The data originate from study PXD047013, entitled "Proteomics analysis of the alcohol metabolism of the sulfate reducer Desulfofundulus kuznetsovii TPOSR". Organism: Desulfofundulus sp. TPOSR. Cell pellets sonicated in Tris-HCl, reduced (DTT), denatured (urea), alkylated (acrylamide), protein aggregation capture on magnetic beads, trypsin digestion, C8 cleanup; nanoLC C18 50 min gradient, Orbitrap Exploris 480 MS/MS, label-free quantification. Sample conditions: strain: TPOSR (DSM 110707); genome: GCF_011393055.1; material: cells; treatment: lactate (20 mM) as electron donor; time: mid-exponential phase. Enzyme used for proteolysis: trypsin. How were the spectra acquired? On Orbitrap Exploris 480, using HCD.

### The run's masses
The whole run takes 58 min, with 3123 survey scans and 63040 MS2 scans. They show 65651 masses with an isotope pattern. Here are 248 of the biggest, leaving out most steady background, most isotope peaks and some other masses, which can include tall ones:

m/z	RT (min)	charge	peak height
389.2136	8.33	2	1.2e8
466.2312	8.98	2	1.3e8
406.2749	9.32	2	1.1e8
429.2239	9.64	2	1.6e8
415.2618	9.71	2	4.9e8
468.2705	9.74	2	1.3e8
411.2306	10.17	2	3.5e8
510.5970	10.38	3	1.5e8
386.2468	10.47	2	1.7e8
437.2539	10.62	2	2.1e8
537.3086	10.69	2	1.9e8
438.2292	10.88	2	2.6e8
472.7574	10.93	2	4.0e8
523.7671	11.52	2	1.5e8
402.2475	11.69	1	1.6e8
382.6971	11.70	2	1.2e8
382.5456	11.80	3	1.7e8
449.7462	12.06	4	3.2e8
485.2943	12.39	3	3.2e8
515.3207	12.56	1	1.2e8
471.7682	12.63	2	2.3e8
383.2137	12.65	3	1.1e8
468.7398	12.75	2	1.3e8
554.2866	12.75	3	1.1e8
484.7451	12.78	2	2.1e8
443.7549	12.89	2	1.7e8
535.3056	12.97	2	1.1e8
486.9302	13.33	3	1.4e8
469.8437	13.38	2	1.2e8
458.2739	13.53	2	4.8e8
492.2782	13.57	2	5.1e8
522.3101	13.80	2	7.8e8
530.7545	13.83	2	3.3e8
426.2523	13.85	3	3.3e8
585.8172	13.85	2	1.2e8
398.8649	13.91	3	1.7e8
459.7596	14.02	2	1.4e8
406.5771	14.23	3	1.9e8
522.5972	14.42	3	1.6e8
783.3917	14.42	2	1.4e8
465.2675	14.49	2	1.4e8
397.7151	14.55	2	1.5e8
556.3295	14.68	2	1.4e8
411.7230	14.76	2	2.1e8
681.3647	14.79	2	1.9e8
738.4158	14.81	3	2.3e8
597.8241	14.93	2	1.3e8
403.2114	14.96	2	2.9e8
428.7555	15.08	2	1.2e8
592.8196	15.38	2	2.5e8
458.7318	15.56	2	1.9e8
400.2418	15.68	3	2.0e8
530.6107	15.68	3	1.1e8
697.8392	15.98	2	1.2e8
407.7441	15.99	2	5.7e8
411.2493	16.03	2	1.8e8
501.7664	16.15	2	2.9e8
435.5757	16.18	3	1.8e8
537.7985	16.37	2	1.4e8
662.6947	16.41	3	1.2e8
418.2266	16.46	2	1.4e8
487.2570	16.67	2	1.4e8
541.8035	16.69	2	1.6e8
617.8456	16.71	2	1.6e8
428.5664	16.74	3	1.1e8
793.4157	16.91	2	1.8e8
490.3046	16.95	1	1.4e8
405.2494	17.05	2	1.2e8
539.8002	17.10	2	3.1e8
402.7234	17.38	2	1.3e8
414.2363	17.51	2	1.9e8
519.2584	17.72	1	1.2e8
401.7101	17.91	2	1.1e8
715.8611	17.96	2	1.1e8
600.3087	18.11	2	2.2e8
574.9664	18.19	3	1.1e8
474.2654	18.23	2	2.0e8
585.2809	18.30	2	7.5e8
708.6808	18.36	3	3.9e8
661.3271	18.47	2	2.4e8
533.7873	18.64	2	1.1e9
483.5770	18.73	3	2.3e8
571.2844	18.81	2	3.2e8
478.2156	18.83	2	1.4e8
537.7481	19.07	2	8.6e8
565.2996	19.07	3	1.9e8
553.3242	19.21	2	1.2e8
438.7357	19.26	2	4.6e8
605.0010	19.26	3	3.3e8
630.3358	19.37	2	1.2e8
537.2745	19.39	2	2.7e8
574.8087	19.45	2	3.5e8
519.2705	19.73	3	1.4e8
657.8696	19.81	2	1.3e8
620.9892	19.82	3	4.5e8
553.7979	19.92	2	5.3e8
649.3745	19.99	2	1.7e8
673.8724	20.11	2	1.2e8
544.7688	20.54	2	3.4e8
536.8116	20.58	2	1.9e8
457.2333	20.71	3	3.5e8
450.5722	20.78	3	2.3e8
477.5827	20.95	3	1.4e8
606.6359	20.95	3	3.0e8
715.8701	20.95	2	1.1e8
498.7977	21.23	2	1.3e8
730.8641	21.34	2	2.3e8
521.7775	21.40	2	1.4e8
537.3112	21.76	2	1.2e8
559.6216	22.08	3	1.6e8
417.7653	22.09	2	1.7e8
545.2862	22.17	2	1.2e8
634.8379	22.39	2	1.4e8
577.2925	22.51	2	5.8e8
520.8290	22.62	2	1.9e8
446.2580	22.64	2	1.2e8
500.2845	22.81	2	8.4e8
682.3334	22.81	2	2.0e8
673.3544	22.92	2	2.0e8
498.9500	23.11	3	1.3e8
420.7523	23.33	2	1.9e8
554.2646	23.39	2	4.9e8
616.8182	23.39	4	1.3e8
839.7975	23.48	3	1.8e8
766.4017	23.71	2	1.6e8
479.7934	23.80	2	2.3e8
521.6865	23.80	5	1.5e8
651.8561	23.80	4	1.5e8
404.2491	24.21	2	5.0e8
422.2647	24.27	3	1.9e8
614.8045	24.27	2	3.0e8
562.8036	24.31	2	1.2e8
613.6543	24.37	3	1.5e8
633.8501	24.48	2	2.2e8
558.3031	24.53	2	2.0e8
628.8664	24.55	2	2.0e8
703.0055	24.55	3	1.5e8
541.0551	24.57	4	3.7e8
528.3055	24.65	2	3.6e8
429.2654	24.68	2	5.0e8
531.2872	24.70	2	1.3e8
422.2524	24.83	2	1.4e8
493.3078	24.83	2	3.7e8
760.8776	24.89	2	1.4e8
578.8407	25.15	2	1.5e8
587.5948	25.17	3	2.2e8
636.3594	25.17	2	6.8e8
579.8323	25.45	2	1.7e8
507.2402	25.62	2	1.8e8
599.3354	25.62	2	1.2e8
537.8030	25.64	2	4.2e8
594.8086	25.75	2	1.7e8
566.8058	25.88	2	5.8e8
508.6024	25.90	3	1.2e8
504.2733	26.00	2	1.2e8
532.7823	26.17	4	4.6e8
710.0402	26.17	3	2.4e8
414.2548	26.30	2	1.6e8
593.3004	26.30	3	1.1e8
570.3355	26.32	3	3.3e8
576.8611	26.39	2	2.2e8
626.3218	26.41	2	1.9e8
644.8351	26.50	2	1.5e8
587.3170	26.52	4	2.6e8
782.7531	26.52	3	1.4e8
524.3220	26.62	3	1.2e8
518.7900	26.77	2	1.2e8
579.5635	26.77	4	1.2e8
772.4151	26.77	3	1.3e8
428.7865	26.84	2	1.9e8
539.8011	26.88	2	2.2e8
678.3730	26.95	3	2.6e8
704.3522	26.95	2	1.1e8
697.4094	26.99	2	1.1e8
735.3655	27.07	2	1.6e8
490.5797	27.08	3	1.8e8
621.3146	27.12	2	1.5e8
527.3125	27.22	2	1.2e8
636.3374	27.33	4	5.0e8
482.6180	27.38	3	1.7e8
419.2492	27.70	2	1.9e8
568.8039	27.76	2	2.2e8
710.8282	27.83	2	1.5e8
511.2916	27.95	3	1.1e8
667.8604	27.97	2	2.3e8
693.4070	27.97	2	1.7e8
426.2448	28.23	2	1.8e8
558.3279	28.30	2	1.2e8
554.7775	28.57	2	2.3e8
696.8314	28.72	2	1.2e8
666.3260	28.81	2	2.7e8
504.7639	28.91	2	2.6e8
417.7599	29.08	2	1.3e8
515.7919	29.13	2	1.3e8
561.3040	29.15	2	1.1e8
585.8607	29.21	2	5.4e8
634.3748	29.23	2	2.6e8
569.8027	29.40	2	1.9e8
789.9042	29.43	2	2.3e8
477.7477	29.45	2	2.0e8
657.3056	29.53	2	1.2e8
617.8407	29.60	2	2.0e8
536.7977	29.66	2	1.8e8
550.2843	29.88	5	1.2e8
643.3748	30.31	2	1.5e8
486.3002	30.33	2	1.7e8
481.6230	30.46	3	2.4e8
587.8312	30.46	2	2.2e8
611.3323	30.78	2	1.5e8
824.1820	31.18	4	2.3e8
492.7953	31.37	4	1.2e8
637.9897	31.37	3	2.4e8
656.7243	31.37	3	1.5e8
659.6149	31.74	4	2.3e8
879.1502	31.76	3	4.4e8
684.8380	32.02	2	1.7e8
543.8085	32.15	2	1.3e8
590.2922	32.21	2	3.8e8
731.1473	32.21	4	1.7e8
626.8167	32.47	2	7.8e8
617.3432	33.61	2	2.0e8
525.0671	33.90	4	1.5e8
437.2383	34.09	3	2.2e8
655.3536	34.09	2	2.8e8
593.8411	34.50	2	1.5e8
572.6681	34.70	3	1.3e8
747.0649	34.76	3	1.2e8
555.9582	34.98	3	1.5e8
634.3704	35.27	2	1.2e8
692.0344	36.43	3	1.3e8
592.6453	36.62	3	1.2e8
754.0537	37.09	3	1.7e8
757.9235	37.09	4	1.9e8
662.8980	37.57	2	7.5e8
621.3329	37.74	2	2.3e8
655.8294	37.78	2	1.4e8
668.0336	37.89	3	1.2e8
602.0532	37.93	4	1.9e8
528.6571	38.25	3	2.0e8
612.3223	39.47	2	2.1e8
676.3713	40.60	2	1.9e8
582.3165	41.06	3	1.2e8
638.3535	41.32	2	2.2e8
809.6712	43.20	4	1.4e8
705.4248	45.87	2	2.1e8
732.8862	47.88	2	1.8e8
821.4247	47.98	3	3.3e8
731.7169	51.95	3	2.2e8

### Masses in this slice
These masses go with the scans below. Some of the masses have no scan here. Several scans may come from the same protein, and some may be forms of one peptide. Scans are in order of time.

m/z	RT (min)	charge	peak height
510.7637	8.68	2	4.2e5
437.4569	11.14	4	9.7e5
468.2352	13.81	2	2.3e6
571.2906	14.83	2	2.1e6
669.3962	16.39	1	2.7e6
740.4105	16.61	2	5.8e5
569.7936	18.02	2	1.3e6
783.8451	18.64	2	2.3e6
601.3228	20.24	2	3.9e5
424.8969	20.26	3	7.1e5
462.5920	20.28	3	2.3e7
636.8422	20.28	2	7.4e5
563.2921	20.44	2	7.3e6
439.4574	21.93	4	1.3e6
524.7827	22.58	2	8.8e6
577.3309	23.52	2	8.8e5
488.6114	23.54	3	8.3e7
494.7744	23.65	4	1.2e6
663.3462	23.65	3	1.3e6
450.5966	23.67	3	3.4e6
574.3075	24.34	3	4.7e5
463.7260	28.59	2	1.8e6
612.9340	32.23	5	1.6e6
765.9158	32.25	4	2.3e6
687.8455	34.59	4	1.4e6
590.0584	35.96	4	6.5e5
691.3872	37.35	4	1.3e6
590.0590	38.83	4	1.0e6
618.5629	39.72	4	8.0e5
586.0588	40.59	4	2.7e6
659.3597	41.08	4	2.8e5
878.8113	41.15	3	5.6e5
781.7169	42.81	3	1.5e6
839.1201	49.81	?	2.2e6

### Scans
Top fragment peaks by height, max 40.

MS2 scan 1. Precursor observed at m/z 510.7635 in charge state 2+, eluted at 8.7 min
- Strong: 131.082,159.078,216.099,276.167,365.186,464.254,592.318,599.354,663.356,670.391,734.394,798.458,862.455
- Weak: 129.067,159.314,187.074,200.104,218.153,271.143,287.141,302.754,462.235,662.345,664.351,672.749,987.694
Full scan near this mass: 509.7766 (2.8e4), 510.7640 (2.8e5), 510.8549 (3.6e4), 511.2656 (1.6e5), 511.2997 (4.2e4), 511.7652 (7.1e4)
Shortlist:
1) SAGAAAQVM[Oxidation]AK	99%
Annotation: 129.07 = int(AG), 131.08 = a2, 159.08 = b2, 200.10 = int(AQ), 216.10 = b3, 218.15 = y2, 271.14 = int(AAQ), 287.14 = b4, 365.19 = y3, 464.25 = y4, 592.32 = y5, 599.35 = y6-CH4SO, 663.36 = y6, 670.39 = y7-CH4SO, 734.39 = y7, 798.46 = y9-CH4SO, 862.46 = y9

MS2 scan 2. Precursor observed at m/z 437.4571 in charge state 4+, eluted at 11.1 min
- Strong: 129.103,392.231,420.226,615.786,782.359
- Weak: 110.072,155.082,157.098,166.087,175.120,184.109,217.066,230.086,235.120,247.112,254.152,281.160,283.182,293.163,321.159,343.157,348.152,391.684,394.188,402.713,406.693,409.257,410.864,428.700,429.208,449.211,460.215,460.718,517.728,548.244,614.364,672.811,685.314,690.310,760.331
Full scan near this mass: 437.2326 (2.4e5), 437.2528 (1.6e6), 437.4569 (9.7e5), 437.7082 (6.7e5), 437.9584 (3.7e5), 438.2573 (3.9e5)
Shortlist: not identified

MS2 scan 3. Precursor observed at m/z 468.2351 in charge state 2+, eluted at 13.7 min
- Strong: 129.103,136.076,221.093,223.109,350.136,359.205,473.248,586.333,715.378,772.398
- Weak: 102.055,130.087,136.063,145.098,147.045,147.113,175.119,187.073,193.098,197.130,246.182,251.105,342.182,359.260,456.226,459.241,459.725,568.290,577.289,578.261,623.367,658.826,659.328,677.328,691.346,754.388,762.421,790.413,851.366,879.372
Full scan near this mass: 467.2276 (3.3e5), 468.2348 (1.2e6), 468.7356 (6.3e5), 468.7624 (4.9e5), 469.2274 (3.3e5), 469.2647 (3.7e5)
Shortlist:
1) YGEINPSR	99%
Annotation: 102.06 = Imm-E, 136.08 = Imm-Y, 175.12 = y1, 187.07 = int(GE), 193.10 = a2, 221.09 = b2, 342.18 = y3-NH3, 350.14 = b3, 359.21 = y3, 456.23 = y4-NH3, 459.73 = parent-NH3²⁺, 473.25 = y4, 586.33 = y5, 715.38 = y6, 754.39 = y7-H2O, 772.40 = y7

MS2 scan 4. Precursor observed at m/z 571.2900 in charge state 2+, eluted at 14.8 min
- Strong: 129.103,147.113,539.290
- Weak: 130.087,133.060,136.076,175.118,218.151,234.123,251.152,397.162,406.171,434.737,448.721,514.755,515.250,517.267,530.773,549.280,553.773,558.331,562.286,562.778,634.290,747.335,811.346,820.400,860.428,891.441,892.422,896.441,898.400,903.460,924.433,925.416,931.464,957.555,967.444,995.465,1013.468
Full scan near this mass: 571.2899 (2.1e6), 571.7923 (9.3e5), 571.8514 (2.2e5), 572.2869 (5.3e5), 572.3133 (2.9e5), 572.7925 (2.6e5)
Shortlist:
1) TGDRFM[Oxidation]SLAK	90%
Annotation: 129.10 = y1-H2O, 130.09 = y1-NH3, 147.11 = y1, 218.15 = y2, 406.17 = b7²⁺, 434.74 = y7²⁺, 539.29 = parent-CH4SO²⁺, 562.29 = parent-H2O²⁺, 562.78 = parent-NH3²⁺, 811.35 = b7, 860.43 = b8-CH4SO, 924.43 = b8, 931.46 = b9-CH4SO, 995.47 = b9

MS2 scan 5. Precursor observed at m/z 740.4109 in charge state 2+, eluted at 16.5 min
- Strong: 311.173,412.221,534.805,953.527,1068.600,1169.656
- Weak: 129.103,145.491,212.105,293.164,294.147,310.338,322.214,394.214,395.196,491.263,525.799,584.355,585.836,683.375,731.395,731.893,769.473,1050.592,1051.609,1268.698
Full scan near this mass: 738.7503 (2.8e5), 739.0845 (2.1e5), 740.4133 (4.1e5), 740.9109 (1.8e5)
Shortlist:
1) NPVTPW[Oxidation]GKPALGAR	30%
2) NPVTP[Oxidation]WGKPALGAR	5%
Localization is not certain.
Annotation (best match): 212.11 = b2, 293.16 = b3-H2O, 294.15 = b3-NH3, 311.17 = b3, 394.21 = b4-H2O, 395.20 = b4-NH3, 412.22 = b4, 491.26 = b5-H2O, 534.81 = y10²⁺, 584.36 = y6, 731.89 = parent-NH3²⁺, 769.47 = y8, 1068.60 = y10, 1169.66 = y11

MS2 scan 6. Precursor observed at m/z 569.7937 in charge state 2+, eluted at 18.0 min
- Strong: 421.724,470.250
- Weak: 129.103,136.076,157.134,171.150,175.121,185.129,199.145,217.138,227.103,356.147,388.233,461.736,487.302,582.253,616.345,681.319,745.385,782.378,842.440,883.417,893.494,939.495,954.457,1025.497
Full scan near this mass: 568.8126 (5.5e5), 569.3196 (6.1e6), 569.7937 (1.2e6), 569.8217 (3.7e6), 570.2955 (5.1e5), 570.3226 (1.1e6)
Shortlist:
1) IAATTVDEYR	90%
Annotation: 136.08 = Imm-Y, 157.13 = a2, 175.12 = y1, 185.13 = b2, 582.25 = y4, 681.32 = y5, 782.38 = y6, 883.42 = y7, 954.46 = y8, 1025.50 = y9

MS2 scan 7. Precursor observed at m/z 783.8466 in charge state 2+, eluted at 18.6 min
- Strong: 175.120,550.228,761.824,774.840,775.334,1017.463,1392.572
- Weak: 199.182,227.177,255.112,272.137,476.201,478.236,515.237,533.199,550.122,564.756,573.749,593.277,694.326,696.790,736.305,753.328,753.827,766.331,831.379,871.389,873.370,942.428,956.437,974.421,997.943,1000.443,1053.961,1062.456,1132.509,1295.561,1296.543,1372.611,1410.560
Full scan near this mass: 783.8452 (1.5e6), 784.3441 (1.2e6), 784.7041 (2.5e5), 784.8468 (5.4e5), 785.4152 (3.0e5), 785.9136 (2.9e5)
Shortlist:
1) RDYDWHTTAMDR	99%
Annotation: 175.12 = y1, 255.11 = b2-NH3, 272.14 = b2, 533.20 = b4-NH3, 550.23 = b4, 564.76 = b9-H2O²⁺, 573.75 = b9²⁺, 593.28 = y5, 694.33 = y6, 696.79 = b11²⁺, 736.31 = b5, 774.84 = parent-H2O²⁺, 775.33 = parent-NH3²⁺, 831.38 = y7, 873.37 = b6, 974.42 = b7, 1000.44 = y8-NH3, 1017.46 = y8, 1132.51 = y9, 1295.56 = y10, 1392.57 = b11, 1410.56 = y11

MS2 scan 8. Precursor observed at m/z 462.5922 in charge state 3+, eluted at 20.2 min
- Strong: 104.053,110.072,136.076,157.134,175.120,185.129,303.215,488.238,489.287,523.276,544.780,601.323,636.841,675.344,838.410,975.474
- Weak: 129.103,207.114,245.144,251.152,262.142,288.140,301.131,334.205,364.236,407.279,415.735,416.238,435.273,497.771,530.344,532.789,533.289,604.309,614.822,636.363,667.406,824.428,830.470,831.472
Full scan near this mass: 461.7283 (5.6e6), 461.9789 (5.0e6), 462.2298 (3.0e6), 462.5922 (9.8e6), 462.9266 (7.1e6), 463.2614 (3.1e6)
Shortlist:
1) IALLHYADGEKR	99%
Annotation: 110.07 = Imm-H, 136.08 = Imm-Y, 157.13 = a2, 175.12 = y1, 185.13 = b2, 245.14 = y4²⁺, 251.15 = int(LH), 301.13 = int(HY), 303.22 = y2, 364.24 = int(LLH), 435.27 = int(ALLH), 488.24 = y8²⁺, 530.34 = b5-H2O, 544.78 = y9²⁺, 601.32 = y10²⁺, 604.31 = y5, 636.84 = y11²⁺, 675.34 = y6, 838.41 = y7, 975.47 = y8

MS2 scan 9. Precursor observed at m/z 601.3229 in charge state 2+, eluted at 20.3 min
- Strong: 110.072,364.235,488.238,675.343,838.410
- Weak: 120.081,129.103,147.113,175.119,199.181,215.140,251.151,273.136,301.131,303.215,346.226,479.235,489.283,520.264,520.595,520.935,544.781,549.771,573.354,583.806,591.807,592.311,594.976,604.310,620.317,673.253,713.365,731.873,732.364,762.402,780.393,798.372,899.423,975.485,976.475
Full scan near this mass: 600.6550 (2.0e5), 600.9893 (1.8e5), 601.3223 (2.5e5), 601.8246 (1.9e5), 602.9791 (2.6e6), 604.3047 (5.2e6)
Relative to scan 8, this peptide measures about 184.12 Da lighter. The peaks in common include scan 8's y1, y2, y5, y6, y7, y8²⁺ and y9²⁺.
Shortlist:
1) LLHYADGEKR	99%
Annotation: 110.07 = Imm-H, 175.12 = y1, 199.18 = a2, 251.15 = int(LH), 273.14 = int(HY-CO), 301.13 = int(HY), 303.22 = y2, 346.23 = b3-H2O, 364.24 = b3, 479.24 = y8-H2O²⁺, 488.24 = y8²⁺, 489.28 = y4, 544.78 = y9²⁺, 592.31 = parent-H2O²⁺, 604.31 = y5, 675.34 = y6, 713.37 = b6, 838.41 = y7, 899.42 = b8

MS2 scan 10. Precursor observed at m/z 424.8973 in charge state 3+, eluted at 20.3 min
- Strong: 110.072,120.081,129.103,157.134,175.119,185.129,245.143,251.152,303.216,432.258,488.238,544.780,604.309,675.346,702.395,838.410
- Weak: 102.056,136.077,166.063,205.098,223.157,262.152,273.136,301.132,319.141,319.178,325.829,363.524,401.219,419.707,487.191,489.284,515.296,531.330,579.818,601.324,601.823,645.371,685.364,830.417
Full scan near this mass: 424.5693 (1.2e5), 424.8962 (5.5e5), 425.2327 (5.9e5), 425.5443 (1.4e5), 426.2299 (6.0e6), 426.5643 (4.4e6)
Compared with scan 9, the neutral mass is about 71.04 Da heavier. The two peak together, so the shorter may have broken off the longer in the ion source. Recurring here: scan 9's y1, y2, y4, y5, y6, y7, y8²⁺ and y9²⁺.
Shortlist:
1) ALLHYADGEKR	99%
Annotation: 102.06 = Imm-E, 110.07 = Imm-H, 136.08 = Imm-Y, 157.13 = a2, 175.12 = y1, 185.13 = b2, 223.16 = int(LH-CO), 245.14 = y4²⁺, 251.15 = int(LH), 273.14 = int(HY-CO), 301.13 = int(HY), 303.22 = y2, 325.83 = y8³⁺, 363.52 = y9³⁺, 401.22 = y10³⁺, 419.71 = y7²⁺, 432.26 = y3, 488.24 = y8²⁺, 489.28 = y4, 544.78 = y9²⁺, 601.32 = y10²⁺, 601.82 = y10²⁺ isotope, 604.31 = y5, 675.35 = y6, 838.41 = y7

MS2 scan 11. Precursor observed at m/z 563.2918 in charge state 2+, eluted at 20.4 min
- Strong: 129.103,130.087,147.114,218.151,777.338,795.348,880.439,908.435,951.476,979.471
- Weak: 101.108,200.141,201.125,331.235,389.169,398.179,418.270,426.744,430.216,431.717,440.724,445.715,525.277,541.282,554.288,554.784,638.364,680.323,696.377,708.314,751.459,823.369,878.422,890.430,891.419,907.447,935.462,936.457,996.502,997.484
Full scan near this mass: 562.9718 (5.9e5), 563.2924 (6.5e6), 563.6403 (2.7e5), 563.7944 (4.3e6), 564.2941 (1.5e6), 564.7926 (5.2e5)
Against scan 4, the neutral mass is about 16.00 Da lighter. Recurring here: scan 4's y1 and y2. Moved by the same mass, divided by the ion's charge: that scan's b7 to 795.35, b7²⁺ to 398.18, b8 to 908.44, b9 to 979.47, y7²⁺ to 426.74.
Shortlist:
1) TGDRFMSLAK	99%
Annotation: 101.11 = Imm-K, 129.10 = y1-H2O, 130.09 = y1-NH3, 147.11 = y1, 200.14 = y2-H2O, 201.13 = y2-NH3, 218.15 = y2, 331.24 = y3, 389.17 = b7-H2O²⁺, 398.18 = b7²⁺, 418.27 = y4, 426.74 = y7²⁺, 445.72 = b8-H2O²⁺, 554.29 = parent-H2O²⁺, 554.78 = parent-NH3²⁺, 680.32 = a6, 696.38 = y6, 708.31 = b6, 777.34 = b7-H2O, 795.35 = b7, 880.44 = a8, 890.43 = b8-H2O, 908.44 = b8, 951.48 = a9, 979.47 = b9

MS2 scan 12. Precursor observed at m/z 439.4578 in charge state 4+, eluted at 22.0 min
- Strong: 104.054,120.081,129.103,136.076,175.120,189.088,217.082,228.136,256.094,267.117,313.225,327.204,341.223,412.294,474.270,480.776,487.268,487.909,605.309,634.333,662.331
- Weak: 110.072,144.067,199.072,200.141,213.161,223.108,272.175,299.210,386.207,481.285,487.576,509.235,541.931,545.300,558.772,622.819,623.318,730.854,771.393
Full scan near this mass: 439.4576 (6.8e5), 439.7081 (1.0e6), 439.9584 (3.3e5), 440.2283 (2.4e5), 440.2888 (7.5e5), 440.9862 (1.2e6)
Shortlist:
1) MYSEKVMDHFTNPR	99%
Annotation: 104.05 = Imm-M, 110.07 = Imm-H, 120.08 = Imm-F, 136.08 = Imm-Y, 175.12 = y1, 267.12 = a2, 272.18 = y2, 386.21 = y6²⁺, 487.27 = y4, 487.58 = y12³⁺, 509.24 = y8²⁺, 541.93 = y13³⁺, 558.77 = y9²⁺, 622.82 = y10²⁺, 623.32 = y10²⁺ isotope, 634.33 = y5, 730.85 = y12²⁺, 771.39 = y6

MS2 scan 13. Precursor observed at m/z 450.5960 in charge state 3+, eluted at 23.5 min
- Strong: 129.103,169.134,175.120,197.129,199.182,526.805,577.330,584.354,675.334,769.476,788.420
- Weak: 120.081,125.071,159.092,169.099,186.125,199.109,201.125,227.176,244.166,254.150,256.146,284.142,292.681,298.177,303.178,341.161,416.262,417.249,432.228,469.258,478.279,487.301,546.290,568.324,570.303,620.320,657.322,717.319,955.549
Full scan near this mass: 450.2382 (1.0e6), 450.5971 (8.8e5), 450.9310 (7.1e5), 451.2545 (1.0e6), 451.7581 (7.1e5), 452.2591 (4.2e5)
Shortlist:
1) PVTPWGKPALGAR	99%
Annotation: 159.09 = Imm-W, 169.10 = int(PA), 169.13 = a2, 175.12 = y1, 186.13 = int(GK), 197.13 = b2, 199.11 = int(TP), 201.13 = int(VT), 256.15 = int(PW-CO), 284.14 = int(PW), 292.68 = y6²⁺, 298.18 = b3, 303.18 = y3, 341.16 = int(PWG), 416.26 = y4, 469.26 = int(PWGK), 478.28 = y9²⁺, 487.30 = y5, 526.81 = y10²⁺, 568.32 = y11-H2O²⁺, 577.33 = y11²⁺, 584.35 = y6, 620.32 = b6-H2O, 769.48 = y8, 955.55 = y9

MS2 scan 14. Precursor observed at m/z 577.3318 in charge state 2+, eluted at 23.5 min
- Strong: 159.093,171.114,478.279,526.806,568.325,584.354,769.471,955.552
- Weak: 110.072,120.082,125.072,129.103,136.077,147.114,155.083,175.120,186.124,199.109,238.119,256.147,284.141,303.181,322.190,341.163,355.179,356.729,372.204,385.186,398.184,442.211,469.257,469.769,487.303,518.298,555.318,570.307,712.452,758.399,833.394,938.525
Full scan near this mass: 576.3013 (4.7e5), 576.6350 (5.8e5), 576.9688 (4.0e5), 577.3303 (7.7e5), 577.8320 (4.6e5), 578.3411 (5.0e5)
Compared with scan 13, this peptide measures about 196.12 Da lighter. The peaks in common include that scan's y1, y3, y5, y6, y8, y9, y9²⁺ and y10²⁺.
Shortlist:
1) TPWGKPALGAR	99%
Annotation: 159.09 = Imm-W, 171.11 = a2, 175.12 = y1, 186.12 = int(GK), 199.11 = b2, 256.15 = int(PW-CO), 284.14 = int(PW), 303.18 = y3, 341.16 = int(PWG), 356.73 = y7²⁺, 372.20 = int(WGK), 385.19 = b3, 442.21 = b4, 469.26 = int(PWGK), 469.77 = y9-NH3²⁺, 478.28 = y9²⁺, 487.30 = y5, 518.30 = y10-NH3²⁺, 526.81 = y10²⁺, 568.33 = parent-H2O²⁺, 570.31 = b5, 584.35 = y6, 712.45 = y7, 769.47 = y8, 938.53 = y9-NH3, 955.55 = y9

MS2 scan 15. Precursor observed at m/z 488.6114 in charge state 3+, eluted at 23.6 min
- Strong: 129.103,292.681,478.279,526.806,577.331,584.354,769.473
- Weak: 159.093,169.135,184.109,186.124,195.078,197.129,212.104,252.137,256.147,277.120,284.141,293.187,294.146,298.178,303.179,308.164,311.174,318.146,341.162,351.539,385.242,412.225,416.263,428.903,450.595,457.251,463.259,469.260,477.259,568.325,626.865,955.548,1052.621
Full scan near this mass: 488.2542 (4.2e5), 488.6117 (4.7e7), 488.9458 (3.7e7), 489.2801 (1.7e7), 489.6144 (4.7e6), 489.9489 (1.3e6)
Against scan 13, this peptide measures about 114.05 Da heavier. The peaks in common include that scan's y4, y6, y6²⁺, y8, y9, y9²⁺, y10²⁺ and y11²⁺. Moved by the same mass: scan 13's b2 to 311.17 (b3 here), b3 to 412.23 (b4 here).
Shortlist:
1) NPVTPWGKPALGAR	99%
Annotation: 159.09 = Imm-W, 169.14 = int(PV-CO), 184.11 = a2, 186.12 = int(GK), 195.08 = b2-NH3, 197.13 = int(PV), 212.10 = b2, 256.15 = int(PW-CO), 284.14 = int(PW), 292.68 = y6²⁺, 294.15 = b3-NH3, 298.18 = int(PVT), 303.18 = y3, 311.17 = b3, 341.16 = int(PWG), 385.24 = y8²⁺, 412.23 = b4, 416.26 = y4, 450.60 = y13³⁺, 469.26 = int(PWGK), 478.28 = y9²⁺, 526.81 = y10²⁺, 568.33 = y11-H2O²⁺, 577.33 = y11²⁺, 584.35 = y6, 626.87 = y12²⁺, 769.47 = y8, 955.55 = y9

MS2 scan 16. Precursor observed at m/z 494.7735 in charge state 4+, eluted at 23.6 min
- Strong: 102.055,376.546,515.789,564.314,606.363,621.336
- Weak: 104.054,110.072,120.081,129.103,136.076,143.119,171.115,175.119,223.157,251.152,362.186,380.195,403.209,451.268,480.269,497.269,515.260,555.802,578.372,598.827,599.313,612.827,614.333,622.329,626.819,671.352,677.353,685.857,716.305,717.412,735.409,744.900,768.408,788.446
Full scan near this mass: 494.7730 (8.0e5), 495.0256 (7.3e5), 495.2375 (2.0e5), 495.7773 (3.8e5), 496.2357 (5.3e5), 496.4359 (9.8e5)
Shortlist:
1) HLELIENPAVREETVAR	99%
Annotation: 102.06 = Imm-E, 110.07 = Imm-H, 143.12 = int(AV-CO), 171.12 = int(AV), 175.12 = y1, 223.16 = a2, 251.15 = b2, 362.19 = b3-H2O, 376.55 = y10³⁺, 380.20 = b3, 480.27 = y8²⁺, 515.79 = y9²⁺, 555.80 = y10-NH3²⁺, 564.31 = y10²⁺, 578.37 = a5, 606.36 = b5, 612.83 = y11-NH3²⁺, 621.34 = y11²⁺, 685.86 = y12²⁺, 735.41 = b6

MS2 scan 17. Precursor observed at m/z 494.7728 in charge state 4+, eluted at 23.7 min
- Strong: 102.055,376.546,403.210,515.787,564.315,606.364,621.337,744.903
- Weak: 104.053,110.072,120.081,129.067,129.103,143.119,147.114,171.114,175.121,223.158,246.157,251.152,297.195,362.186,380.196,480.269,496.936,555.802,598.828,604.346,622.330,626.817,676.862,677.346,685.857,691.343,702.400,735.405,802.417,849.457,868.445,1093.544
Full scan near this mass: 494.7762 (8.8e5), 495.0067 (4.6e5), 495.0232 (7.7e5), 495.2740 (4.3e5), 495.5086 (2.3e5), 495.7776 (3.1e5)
Same precursor as scan 16 and at about the same time. The peaks in common include scan 16's b6, y1, y8²⁺, y9²⁺, y10²⁺, y10³⁺, y11²⁺ and y12²⁺.
Shortlist:
1) HLELIENPAVREETVAR	99%
Annotation: 102.06 = Imm-E, 110.07 = Imm-H, 143.12 = int(AV-CO), 171.11 = int(AV), 175.12 = y1, 223.16 = a2, 246.16 = y2, 251.15 = b2, 362.19 = b3-H2O, 376.55 = y10³⁺, 380.20 = b3, 480.27 = y8²⁺, 515.79 = y9²⁺, 555.80 = y10-NH3²⁺, 564.32 = y10²⁺, 606.36 = b5, 621.34 = y11²⁺, 677.35 = y12-NH3²⁺, 685.86 = y12²⁺, 735.41 = b6, 849.46 = b7

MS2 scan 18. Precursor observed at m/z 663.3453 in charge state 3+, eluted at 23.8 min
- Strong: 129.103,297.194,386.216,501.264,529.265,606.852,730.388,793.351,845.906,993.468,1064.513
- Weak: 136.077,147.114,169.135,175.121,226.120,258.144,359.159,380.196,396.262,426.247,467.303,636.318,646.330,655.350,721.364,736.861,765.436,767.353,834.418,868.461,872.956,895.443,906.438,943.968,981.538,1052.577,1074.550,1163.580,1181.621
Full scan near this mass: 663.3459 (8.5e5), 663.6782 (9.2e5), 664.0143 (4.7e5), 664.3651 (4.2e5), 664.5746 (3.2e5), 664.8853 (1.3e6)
Shortlist:
1) DKDGIPAKVASIEYDPNR	99%
Annotation: 136.08 = Imm-Y, 175.12 = y1, 226.12 = b2-H2O, 258.14 = int(VAS), 297.19 = int(PAK), 359.16 = b3, 386.22 = y3, 396.26 = int(PAKV), 467.30 = int(PAKVA), 529.27 = b5, 730.39 = y13²⁺, 793.35 = y6, 872.96 = y16²⁺, 906.44 = y7, 993.47 = y8, 1064.51 = y9, 1163.58 = y10

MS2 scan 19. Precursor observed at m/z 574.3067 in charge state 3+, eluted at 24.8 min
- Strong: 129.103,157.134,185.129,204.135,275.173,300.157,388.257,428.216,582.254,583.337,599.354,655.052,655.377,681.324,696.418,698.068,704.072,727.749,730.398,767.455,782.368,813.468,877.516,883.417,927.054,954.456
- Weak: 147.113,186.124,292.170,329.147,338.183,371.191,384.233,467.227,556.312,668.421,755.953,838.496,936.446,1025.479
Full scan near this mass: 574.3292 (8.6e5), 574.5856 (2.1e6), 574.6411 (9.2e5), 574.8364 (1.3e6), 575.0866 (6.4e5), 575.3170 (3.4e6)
Against scan 6, this peptide measures about 582.33 Da heavier. Recurring here: scan 6's y4, y5, y6, y7 and y8. Moved by the same mass: that scan's b2 to 767.46 (b7 here).
Shortlist:
1) RVNVNIAATTVDEYR	99%
Annotation: 292.17 = b5²⁺, 338.18 = y2, 384.23 = b7²⁺, 467.23 = y3, 582.25 = y4, 583.34 = b5, 668.42 = a6, 681.32 = y5, 696.42 = b6, 767.46 = b7, 782.37 = y6, 838.50 = b8, 883.42 = y7, 936.45 = y8-H2O, 954.46 = y8

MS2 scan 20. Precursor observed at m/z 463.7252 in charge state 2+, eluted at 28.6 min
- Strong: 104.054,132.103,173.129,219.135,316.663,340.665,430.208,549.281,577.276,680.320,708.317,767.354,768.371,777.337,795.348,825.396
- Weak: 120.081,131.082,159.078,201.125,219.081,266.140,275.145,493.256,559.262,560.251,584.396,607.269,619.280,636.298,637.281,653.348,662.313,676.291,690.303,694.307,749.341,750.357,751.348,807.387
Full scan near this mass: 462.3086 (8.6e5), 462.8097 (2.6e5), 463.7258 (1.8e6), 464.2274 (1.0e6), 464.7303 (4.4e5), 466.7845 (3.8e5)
Against scan 11, this peptide measures about 199.13 Da lighter. The peaks in common include that scan's b6 and b7. Moved by the same mass: that scan's y3 to 132.10 (y1 here), y4 to 219.14 (y2 here).
Shortlist:
1) TGDRFMSL	99%
Annotation: 104.05 = Imm-M, 120.08 = Imm-F, 131.08 = a2, 132.10 = y1, 159.08 = b2, 201.13 = y2-H2O, 219.08 = int(MS), 219.14 = y2, 430.21 = b4, 549.28 = a5, 559.26 = b5-H2O, 560.25 = b5-NH3, 577.28 = b5, 653.35 = y5, 680.32 = a6, 690.30 = b6-H2O, 708.32 = b6, 750.36 = y6-H2O, 751.35 = y6-NH3, 767.35 = a7, 768.37 = y6, 777.34 = b7-H2O, 795.35 = b7, 807.39 = y7-H2O, 825.40 = y7

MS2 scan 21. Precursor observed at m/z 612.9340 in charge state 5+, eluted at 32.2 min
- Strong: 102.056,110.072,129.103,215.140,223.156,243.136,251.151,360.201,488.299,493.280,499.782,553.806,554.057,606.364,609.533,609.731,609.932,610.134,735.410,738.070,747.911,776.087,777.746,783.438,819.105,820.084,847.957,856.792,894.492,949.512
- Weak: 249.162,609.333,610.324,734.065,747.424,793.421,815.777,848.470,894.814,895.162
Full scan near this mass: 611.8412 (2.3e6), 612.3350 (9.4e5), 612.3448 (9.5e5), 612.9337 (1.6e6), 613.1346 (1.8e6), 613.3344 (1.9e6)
Relative to scan 16, the neutral mass is about 1084.57 Da heavier. The peaks in common include that scan's b2, b5 and b6. Moved by the same mass, divided by the ion's charge: scan 16's y10³⁺ to 738.07 (y19³⁺ here).
Shortlist:
1) HLELIENPAVREETVARLEMIEKGQR	90%
Annotation: 102.06 = Imm-E, 110.07 = Imm-H, 215.14 = int(LE-CO), 223.16 = a2, 243.14 = int(LE), 251.15 = b2, 360.20 = y3, 488.30 = y4, 493.28 = b4, 606.36 = b5, 609.33 = parent-H2O⁵⁺, 609.53 = parent-NH3⁵⁺, 609.73 = parent-NH3⁵⁺ isotope, 609.93 = parent-NH3⁵⁺ 2nd isotope, 610.13 = parent-NH3⁵⁺ 3rd isotope, 734.07 = b19³⁺, 735.41 = b6, 738.07 = y19³⁺, 776.09 = y20³⁺, 777.75 = b20³⁺, 819.11 = y21³⁺, 856.79 = y22³⁺, 894.49 = y23³⁺

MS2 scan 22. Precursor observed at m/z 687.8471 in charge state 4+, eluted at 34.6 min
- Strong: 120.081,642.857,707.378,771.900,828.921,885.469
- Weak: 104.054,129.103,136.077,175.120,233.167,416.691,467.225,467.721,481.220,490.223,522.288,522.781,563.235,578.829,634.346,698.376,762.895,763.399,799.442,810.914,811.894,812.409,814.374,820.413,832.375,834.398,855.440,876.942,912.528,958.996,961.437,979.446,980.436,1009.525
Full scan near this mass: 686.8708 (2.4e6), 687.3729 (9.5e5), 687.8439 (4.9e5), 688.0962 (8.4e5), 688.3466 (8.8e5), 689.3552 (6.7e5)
Shortlist:
1) M[Oxidation]KC[Propionamide]E[Methyl]PAAFINEEQINGLLEEGRR	20%
2) M[Oxidation]K[Methyl]C[Propionamide]EPAAFINEEQINGLLEEGRR	15%
Localization is not certain.
Annotation (best match): 104.05 = Imm-M, 120.08 = Imm-F, 175.12 = y1, 416.69 = b7²⁺, 481.22 = b8-H2O²⁺, 490.22 = b8²⁺, 522.29 = y9²⁺, 578.83 = y10²⁺, 634.35 = y11-NH3²⁺, 642.86 = y11²⁺, 698.38 = y12-H2O²⁺, 707.38 = y12²⁺, 762.90 = y13-H2O²⁺, 763.40 = y13-NH3²⁺, 771.90 = y13²⁺, 814.37 = b7-H2O, 820.41 = y14-NH3²⁺, 828.92 = y14²⁺, 832.38 = b7, 876.94 = y15-NH3²⁺, 885.47 = y15²⁺, 959.00 = y16²⁺, 961.44 = b8-H2O, 979.45 = b8

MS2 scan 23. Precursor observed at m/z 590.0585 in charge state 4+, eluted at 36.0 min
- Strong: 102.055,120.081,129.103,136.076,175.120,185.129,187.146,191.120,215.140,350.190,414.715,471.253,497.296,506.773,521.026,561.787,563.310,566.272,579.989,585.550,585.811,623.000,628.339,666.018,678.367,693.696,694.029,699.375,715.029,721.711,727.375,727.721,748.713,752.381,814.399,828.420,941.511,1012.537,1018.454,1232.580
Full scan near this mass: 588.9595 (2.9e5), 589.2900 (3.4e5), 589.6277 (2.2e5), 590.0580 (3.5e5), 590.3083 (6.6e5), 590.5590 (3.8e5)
Shortlist: none found

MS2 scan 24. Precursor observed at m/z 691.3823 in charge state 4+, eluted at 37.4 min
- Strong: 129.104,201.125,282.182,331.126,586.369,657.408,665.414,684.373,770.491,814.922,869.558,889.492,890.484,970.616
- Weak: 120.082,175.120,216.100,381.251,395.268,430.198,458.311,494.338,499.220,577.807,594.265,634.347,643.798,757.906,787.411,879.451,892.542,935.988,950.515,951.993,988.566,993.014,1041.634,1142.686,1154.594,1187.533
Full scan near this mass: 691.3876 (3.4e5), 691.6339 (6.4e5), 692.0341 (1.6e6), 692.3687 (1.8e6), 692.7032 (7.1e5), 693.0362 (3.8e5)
Shortlist:
1) LRPALNINLENFPYLVSDRDFKK	90%
Annotation: 120.08 = Imm-F, 129.10 = y1-H2O, 175.12 = b3-H2O²⁺, 282.18 = int(PAL), 665.41 = b6, 684.37 = y11²⁺, 757.91 = y12²⁺, 814.92 = y13²⁺, 879.45 = y14²⁺, 892.54 = b8, 935.99 = y15²⁺, 993.01 = y16²⁺
Probably co-isolated: TNDVAGDGTTTATVLAQAIVR, charge 3, m/z 692.03; its peaks: 216.10 = b2, 331.13 = b3, 430.20 = b4, 458.31 = y4, 586.37 = y5, 657.41 = y6, 770.49 = y7, 869.56 = y8, 970.62 = y9

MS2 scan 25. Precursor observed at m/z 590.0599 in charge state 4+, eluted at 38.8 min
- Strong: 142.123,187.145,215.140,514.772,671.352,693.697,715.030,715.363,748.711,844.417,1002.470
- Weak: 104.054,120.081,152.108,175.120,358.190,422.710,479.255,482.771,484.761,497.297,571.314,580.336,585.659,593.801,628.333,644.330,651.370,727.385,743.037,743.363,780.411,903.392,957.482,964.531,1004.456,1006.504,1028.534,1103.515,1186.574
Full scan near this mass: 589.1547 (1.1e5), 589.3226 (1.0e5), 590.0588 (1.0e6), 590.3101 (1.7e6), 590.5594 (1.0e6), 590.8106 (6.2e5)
Shortlist:
1) LTMEEIRDEVIALESMGHKR	99%
Annotation: 104.05 = Imm-M, 152.11 = y2²⁺, 175.12 = y1, 187.15 = a2, 215.14 = b2, 358.19 = y6²⁺, 422.71 = y7²⁺, 479.26 = y8²⁺, 497.30 = y4, 514.77 = y9²⁺, 571.31 = y10²⁺, 628.33 = y5, 671.35 = y17³⁺, 715.03 = y18³⁺, 715.36 = y6, 748.71 = y19³⁺, 844.42 = y7, 1006.50 = y17²⁺, 1028.53 = y9

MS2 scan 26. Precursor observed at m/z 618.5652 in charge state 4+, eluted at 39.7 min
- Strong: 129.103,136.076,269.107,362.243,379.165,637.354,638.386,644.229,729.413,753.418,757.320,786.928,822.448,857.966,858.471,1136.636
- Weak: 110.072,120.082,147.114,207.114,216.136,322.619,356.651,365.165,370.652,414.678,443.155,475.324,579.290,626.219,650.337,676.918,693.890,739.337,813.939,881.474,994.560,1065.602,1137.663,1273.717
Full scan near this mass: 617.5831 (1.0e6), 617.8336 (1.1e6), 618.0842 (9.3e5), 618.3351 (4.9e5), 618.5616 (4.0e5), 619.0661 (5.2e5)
Shortlist:
1) MHC[Propionamide]SNLAADALHAAIQDYLSKK	99%
Annotation: 110.07 = Imm-H, 129.10 = y1-H2O, 136.08 = Imm-Y, 147.11 = y1, 216.14 = int(SK), 269.11 = b2, 322.62 = b5²⁺, 362.24 = y3, 370.65 = b6-NH3²⁺, 379.17 = b6²⁺, 414.68 = b7²⁺, 443.16 = b3, 475.32 = y4, 626.22 = b5-H2O, 637.35 = y11²⁺, 638.39 = y5, 644.23 = b5, 693.89 = y12²⁺, 729.41 = y13²⁺, 739.34 = b14²⁺, 753.42 = y6, 757.32 = b6, 786.93 = y14²⁺, 813.94 = y15-NH3²⁺, 822.45 = y15²⁺, 857.97 = y16²⁺, 858.47 = y16²⁺ isotope, 881.47 = y7, 994.56 = y8, 1065.60 = y9, 1136.64 = y10, 1273.72 = y11

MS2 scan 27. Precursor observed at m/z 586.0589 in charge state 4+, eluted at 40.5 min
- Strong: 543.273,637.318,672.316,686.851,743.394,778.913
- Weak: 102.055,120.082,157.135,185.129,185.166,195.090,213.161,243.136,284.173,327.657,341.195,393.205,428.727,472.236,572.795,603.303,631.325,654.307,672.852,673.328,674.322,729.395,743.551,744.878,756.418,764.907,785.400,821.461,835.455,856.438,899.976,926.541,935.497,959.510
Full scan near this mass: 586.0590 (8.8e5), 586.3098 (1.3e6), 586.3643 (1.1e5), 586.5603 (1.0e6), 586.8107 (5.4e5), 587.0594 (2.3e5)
Shortlist: not identified

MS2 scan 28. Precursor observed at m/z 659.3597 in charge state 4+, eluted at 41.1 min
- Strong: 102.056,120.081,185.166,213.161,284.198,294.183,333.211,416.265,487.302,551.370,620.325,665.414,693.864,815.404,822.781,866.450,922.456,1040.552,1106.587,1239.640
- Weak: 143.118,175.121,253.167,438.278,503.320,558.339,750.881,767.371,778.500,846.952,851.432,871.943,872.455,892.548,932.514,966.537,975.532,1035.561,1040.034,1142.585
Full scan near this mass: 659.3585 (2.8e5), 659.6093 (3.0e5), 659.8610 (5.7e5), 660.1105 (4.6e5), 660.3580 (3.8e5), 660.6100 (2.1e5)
Compared with scan 24, the neutral mass is about 128.09 Da lighter. The peaks in common include scan 24's b6 and b8. Moved by the same mass, divided by the ion's charge: scan 24's y11²⁺ to 620.33 (y10²⁺ here), y12²⁺ to 693.86 (y11²⁺ here), y13²⁺ to 750.88 (y12²⁺ here), y14²⁺ to 815.40 (y13²⁺ here), y15²⁺ to 871.94 (y14²⁺ here).
Shortlist:
1) LRPALNINLENFPYLVSDRDFK	99%
Annotation: 102.06 = Imm-E, 120.08 = Imm-F, 175.12 = b3-H2O²⁺, 185.17 = int(LV-CO), 213.16 = int(LV), 253.17 = b2-NH3, 294.18 = y2, 333.21 = b6²⁺, 438.28 = b4, 503.32 = b9²⁺, 551.37 = b5, 620.33 = y10²⁺, 665.41 = b6, 693.86 = y11²⁺, 750.88 = y12²⁺, 767.37 = y6, 778.50 = b7, 815.40 = y13²⁺, 866.45 = y7, 871.94 = y14²⁺, 892.55 = b8, 1035.56 = b18²⁺, 1142.59 = y9, 1239.64 = y10

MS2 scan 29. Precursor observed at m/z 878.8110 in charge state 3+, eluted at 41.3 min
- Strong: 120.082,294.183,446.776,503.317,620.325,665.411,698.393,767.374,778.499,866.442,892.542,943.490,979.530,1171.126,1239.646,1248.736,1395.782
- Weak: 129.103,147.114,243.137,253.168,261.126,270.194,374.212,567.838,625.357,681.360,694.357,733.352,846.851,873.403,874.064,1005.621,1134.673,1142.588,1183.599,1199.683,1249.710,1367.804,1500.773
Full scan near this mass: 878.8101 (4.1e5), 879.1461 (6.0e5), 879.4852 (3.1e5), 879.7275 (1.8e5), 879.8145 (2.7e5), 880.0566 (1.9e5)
The same neutral mass as scan 28, in a different charge state and at about the same time. Shared peaks include scan 28's b8, b9²⁺, y2, y6, y7, y9, y10 and y10²⁺.
Shortlist:
1) LRPALNINLENFPYLVSDRDFK	99%
Annotation: 120.08 = Imm-F, 129.10 = y1-H2O, 147.11 = y1, 243.14 = int(LE), 253.17 = b2-NH3, 261.13 = int(PY), 270.19 = b2, 294.18 = y2, 374.21 = int(PYL), 446.78 = b8²⁺, 503.32 = b9²⁺, 567.84 = b10²⁺, 620.33 = y10²⁺, 665.41 = b6, 698.39 = b12²⁺, 767.37 = y6, 778.50 = b7, 866.44 = y7, 892.54 = b8, 979.53 = y8, 1005.62 = b9, 1134.67 = b10, 1142.59 = y9, 1171.13 = b20²⁺, 1239.65 = y10, 1395.78 = b12

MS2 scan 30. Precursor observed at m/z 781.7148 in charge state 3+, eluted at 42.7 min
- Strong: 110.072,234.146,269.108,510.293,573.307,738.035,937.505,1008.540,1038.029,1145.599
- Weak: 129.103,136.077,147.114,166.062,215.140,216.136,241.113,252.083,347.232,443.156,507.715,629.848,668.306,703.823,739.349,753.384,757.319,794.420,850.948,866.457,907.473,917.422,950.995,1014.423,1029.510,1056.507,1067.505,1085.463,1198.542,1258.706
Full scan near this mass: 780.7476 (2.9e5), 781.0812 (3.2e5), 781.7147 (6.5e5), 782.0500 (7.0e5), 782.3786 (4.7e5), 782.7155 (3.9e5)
Relative to scan 26, this peptide measures about 128.11 Da lighter. Recurring here: scan 26's b2, b3, b6, b14²⁺ and y1. Shifted by that mass, divided by the ion's charge: that scan's y8 to 866.46 (y7 here), y9 to 937.51 (y8 here), y10 to 1008.54 (y9 here), y11 to 1145.60 (y10 here), y11²⁺ to 573.31 (y10²⁺ here).
Shortlist:
1) MHC[Propionamide]SNLAADALHAAIQDYLSK	99%
Annotation: 110.07 = Imm-H, 129.10 = y1-H2O, 136.08 = Imm-Y, 147.11 = y1, 216.14 = y2-H2O, 234.15 = y2, 241.11 = a2, 269.11 = b2, 347.23 = y3, 443.16 = b3, 507.72 = b9²⁺, 510.29 = y4, 573.31 = y10²⁺, 629.85 = y11²⁺, 668.31 = b12²⁺, 703.82 = b13²⁺, 738.04 = y20³⁺, 739.35 = b14²⁺, 753.38 = y6, 757.32 = b6, 866.46 = y7, 907.47 = y17²⁺, 917.42 = b17²⁺, 937.51 = y8, 951.00 = y18²⁺, 1008.54 = y9, 1014.42 = b9, 1029.51 = y19-NH3²⁺, 1038.03 = y19²⁺, 1085.46 = b10, 1145.60 = y10, 1198.54 = b11, 1258.71 = y11

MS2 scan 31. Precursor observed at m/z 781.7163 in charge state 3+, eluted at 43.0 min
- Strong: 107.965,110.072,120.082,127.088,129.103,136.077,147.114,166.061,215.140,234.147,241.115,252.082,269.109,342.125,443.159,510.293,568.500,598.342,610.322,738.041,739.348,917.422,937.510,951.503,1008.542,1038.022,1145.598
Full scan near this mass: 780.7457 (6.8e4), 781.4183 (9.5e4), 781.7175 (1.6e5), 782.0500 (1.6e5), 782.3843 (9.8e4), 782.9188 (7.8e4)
Same precursor as scan 30 and at about the same time. Recurring here: scan 30's y1, y2, y4, y8, y9, y10, y19²⁺ and y20³⁺.
Shortlist:
1) MHC[Propionamide]SNLAADALHAAIQDYLSK	90%
Annotation: 110.07 = Imm-H, 129.10 = y1-H2O, 136.08 = Imm-Y, 147.11 = y1, 234.15 = y2, 241.12 = a2, 269.11 = b2, 443.16 = b3, 510.29 = y4, 738.04 = y20³⁺, 739.35 = b14²⁺, 917.42 = b17²⁺, 937.51 = y8, 1008.54 = y9, 1038.02 = y19²⁺, 1145.60 = y10

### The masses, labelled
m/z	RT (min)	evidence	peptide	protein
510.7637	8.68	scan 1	SAGAAAQVM[Oxidation]AK	rplB
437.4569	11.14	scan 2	unlabelled	-
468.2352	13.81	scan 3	YGEINPSR	4Fe-4S dicluster domain-containing protein (A0A6N7IRB0)
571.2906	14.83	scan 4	TGDRFM[Oxidation]SLAK	Iron-only hydrogenase maturation protein HydG (A0A1M6ENG3)
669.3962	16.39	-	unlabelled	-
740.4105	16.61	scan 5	NPVTPW[Oxidation]GKPALGAR (only a guess)	rplB, if the peptide is right
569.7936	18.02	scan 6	IAATTVDEYR	Iron-only hydrogenase maturation protein HydG (A0A1M6ENG3)
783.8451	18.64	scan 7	RDYDWHTTAMDR	Iron-only hydrogenase maturation protein HydG (A0A1M6ENG3)
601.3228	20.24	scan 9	LLHYADGEKR	rplB
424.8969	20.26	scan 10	ALLHYADGEKR	rplB
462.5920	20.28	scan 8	IALLHYADGEKR	rplB
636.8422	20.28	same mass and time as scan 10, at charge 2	ALLHYADGEKR	rplB
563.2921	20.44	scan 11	TGDRFMSLAK	Iron-only hydrogenase maturation protein HydG (A0A1M6ENG3)
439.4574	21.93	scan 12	MYSEKVMDHFTNPR	Nitrogen fixation protein NifU (A0A1M6IDA3)
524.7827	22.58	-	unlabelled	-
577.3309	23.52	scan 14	TPWGKPALGAR	rplB
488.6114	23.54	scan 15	NPVTPWGKPALGAR	rplB
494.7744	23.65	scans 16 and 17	HLELIENPAVREETVAR	Iron-only hydrogenase maturation protein HydG (A0A1M6ENG3)
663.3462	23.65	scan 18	DKDGIPAKVASIEYDPNR	rplB
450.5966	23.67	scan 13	PVTPWGKPALGAR	rplB
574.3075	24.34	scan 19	RVNVNIAATTVDEYR	Iron-only hydrogenase maturation protein HydG (A0A1M6ENG3)
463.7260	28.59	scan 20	TGDRFMSL	Iron-only hydrogenase maturation protein HydG (A0A1M6ENG3)
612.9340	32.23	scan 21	HLELIENPAVREETVARLEMIEKGQR	Iron-only hydrogenase maturation protein HydG (A0A1M6ENG3)
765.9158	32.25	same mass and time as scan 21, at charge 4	HLELIENPAVREETVARLEMIEKGQR	Iron-only hydrogenase maturation protein HydG (A0A1M6ENG3)
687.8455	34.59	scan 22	M[Oxidation]KC[Propionamide]E[Methyl]PAAFINEEQINGLLEEGRR (only a guess)	Iron-only hydrogenase maturation protein HydG (A0A1M6ENG3), if the peptide is right
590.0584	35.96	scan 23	unlabelled	-
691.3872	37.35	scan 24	LRPALNINLENFPYLVSDRDFKK	Iron-only hydrogenase maturation protein HydG (A0A1M6ENG3)
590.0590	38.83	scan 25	LTMEEIRDEVIALESMGHKR	Iron-only hydrogenase maturation protein HydG (A0A1M6ENG3)
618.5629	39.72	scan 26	MHC[Propionamide]SNLAADALHAAIQDYLSKK	Nitrogen fixation protein NifU (A0A1M6IDA3)
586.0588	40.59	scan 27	unlabelled	-
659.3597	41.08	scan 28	LRPALNINLENFPYLVSDRDFK	Iron-only hydrogenase maturation protein HydG (A0A1M6ENG3)
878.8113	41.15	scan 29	LRPALNINLENFPYLVSDRDFK	Iron-only hydrogenase maturation protein HydG (A0A1M6ENG3)
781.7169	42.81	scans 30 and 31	MHC[Propionamide]SNLAADALHAAIQDYLSK	Nitrogen fixation protein NifU (A0A1M6IDA3)
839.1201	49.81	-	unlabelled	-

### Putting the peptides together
- Scans 1, 8, 9, 10, 13, 14, 15 and 18: 8 peptides of Large ribosomal subunit protein uL2 (rplB, A0A1M6G831, Desulfofundulus thermosubterraneus). These scans cover residues 70-87, 91-102, 157-167 and 244-257 of its 274 residues. Scan 5 may belong here too.
- Scans 4, 6, 7, 11, 16, 17, 19, 20, 21, 24, 25, 28 and 29: 10 peptides of Iron-only hydrogenase maturation protein HydG (SAMN02745219_01259, A0A1M6ENG3, Desulfofundulus thermosubterraneus). These scans cover residues 111-130, 166-180, 212-223, 273-295, 393-402 and 441-466 of its 470 residues. Scan 22 may belong here too.
- Scans 12, 26, 30 and 31: 3 peptides of Nitrogen fixation protein NifU (SAMN02745219_02286, A0A1M6IDA3, Desulfofundulus thermosubterraneus). These scans cover residues 1-14 and 100-121 of its 125 residues.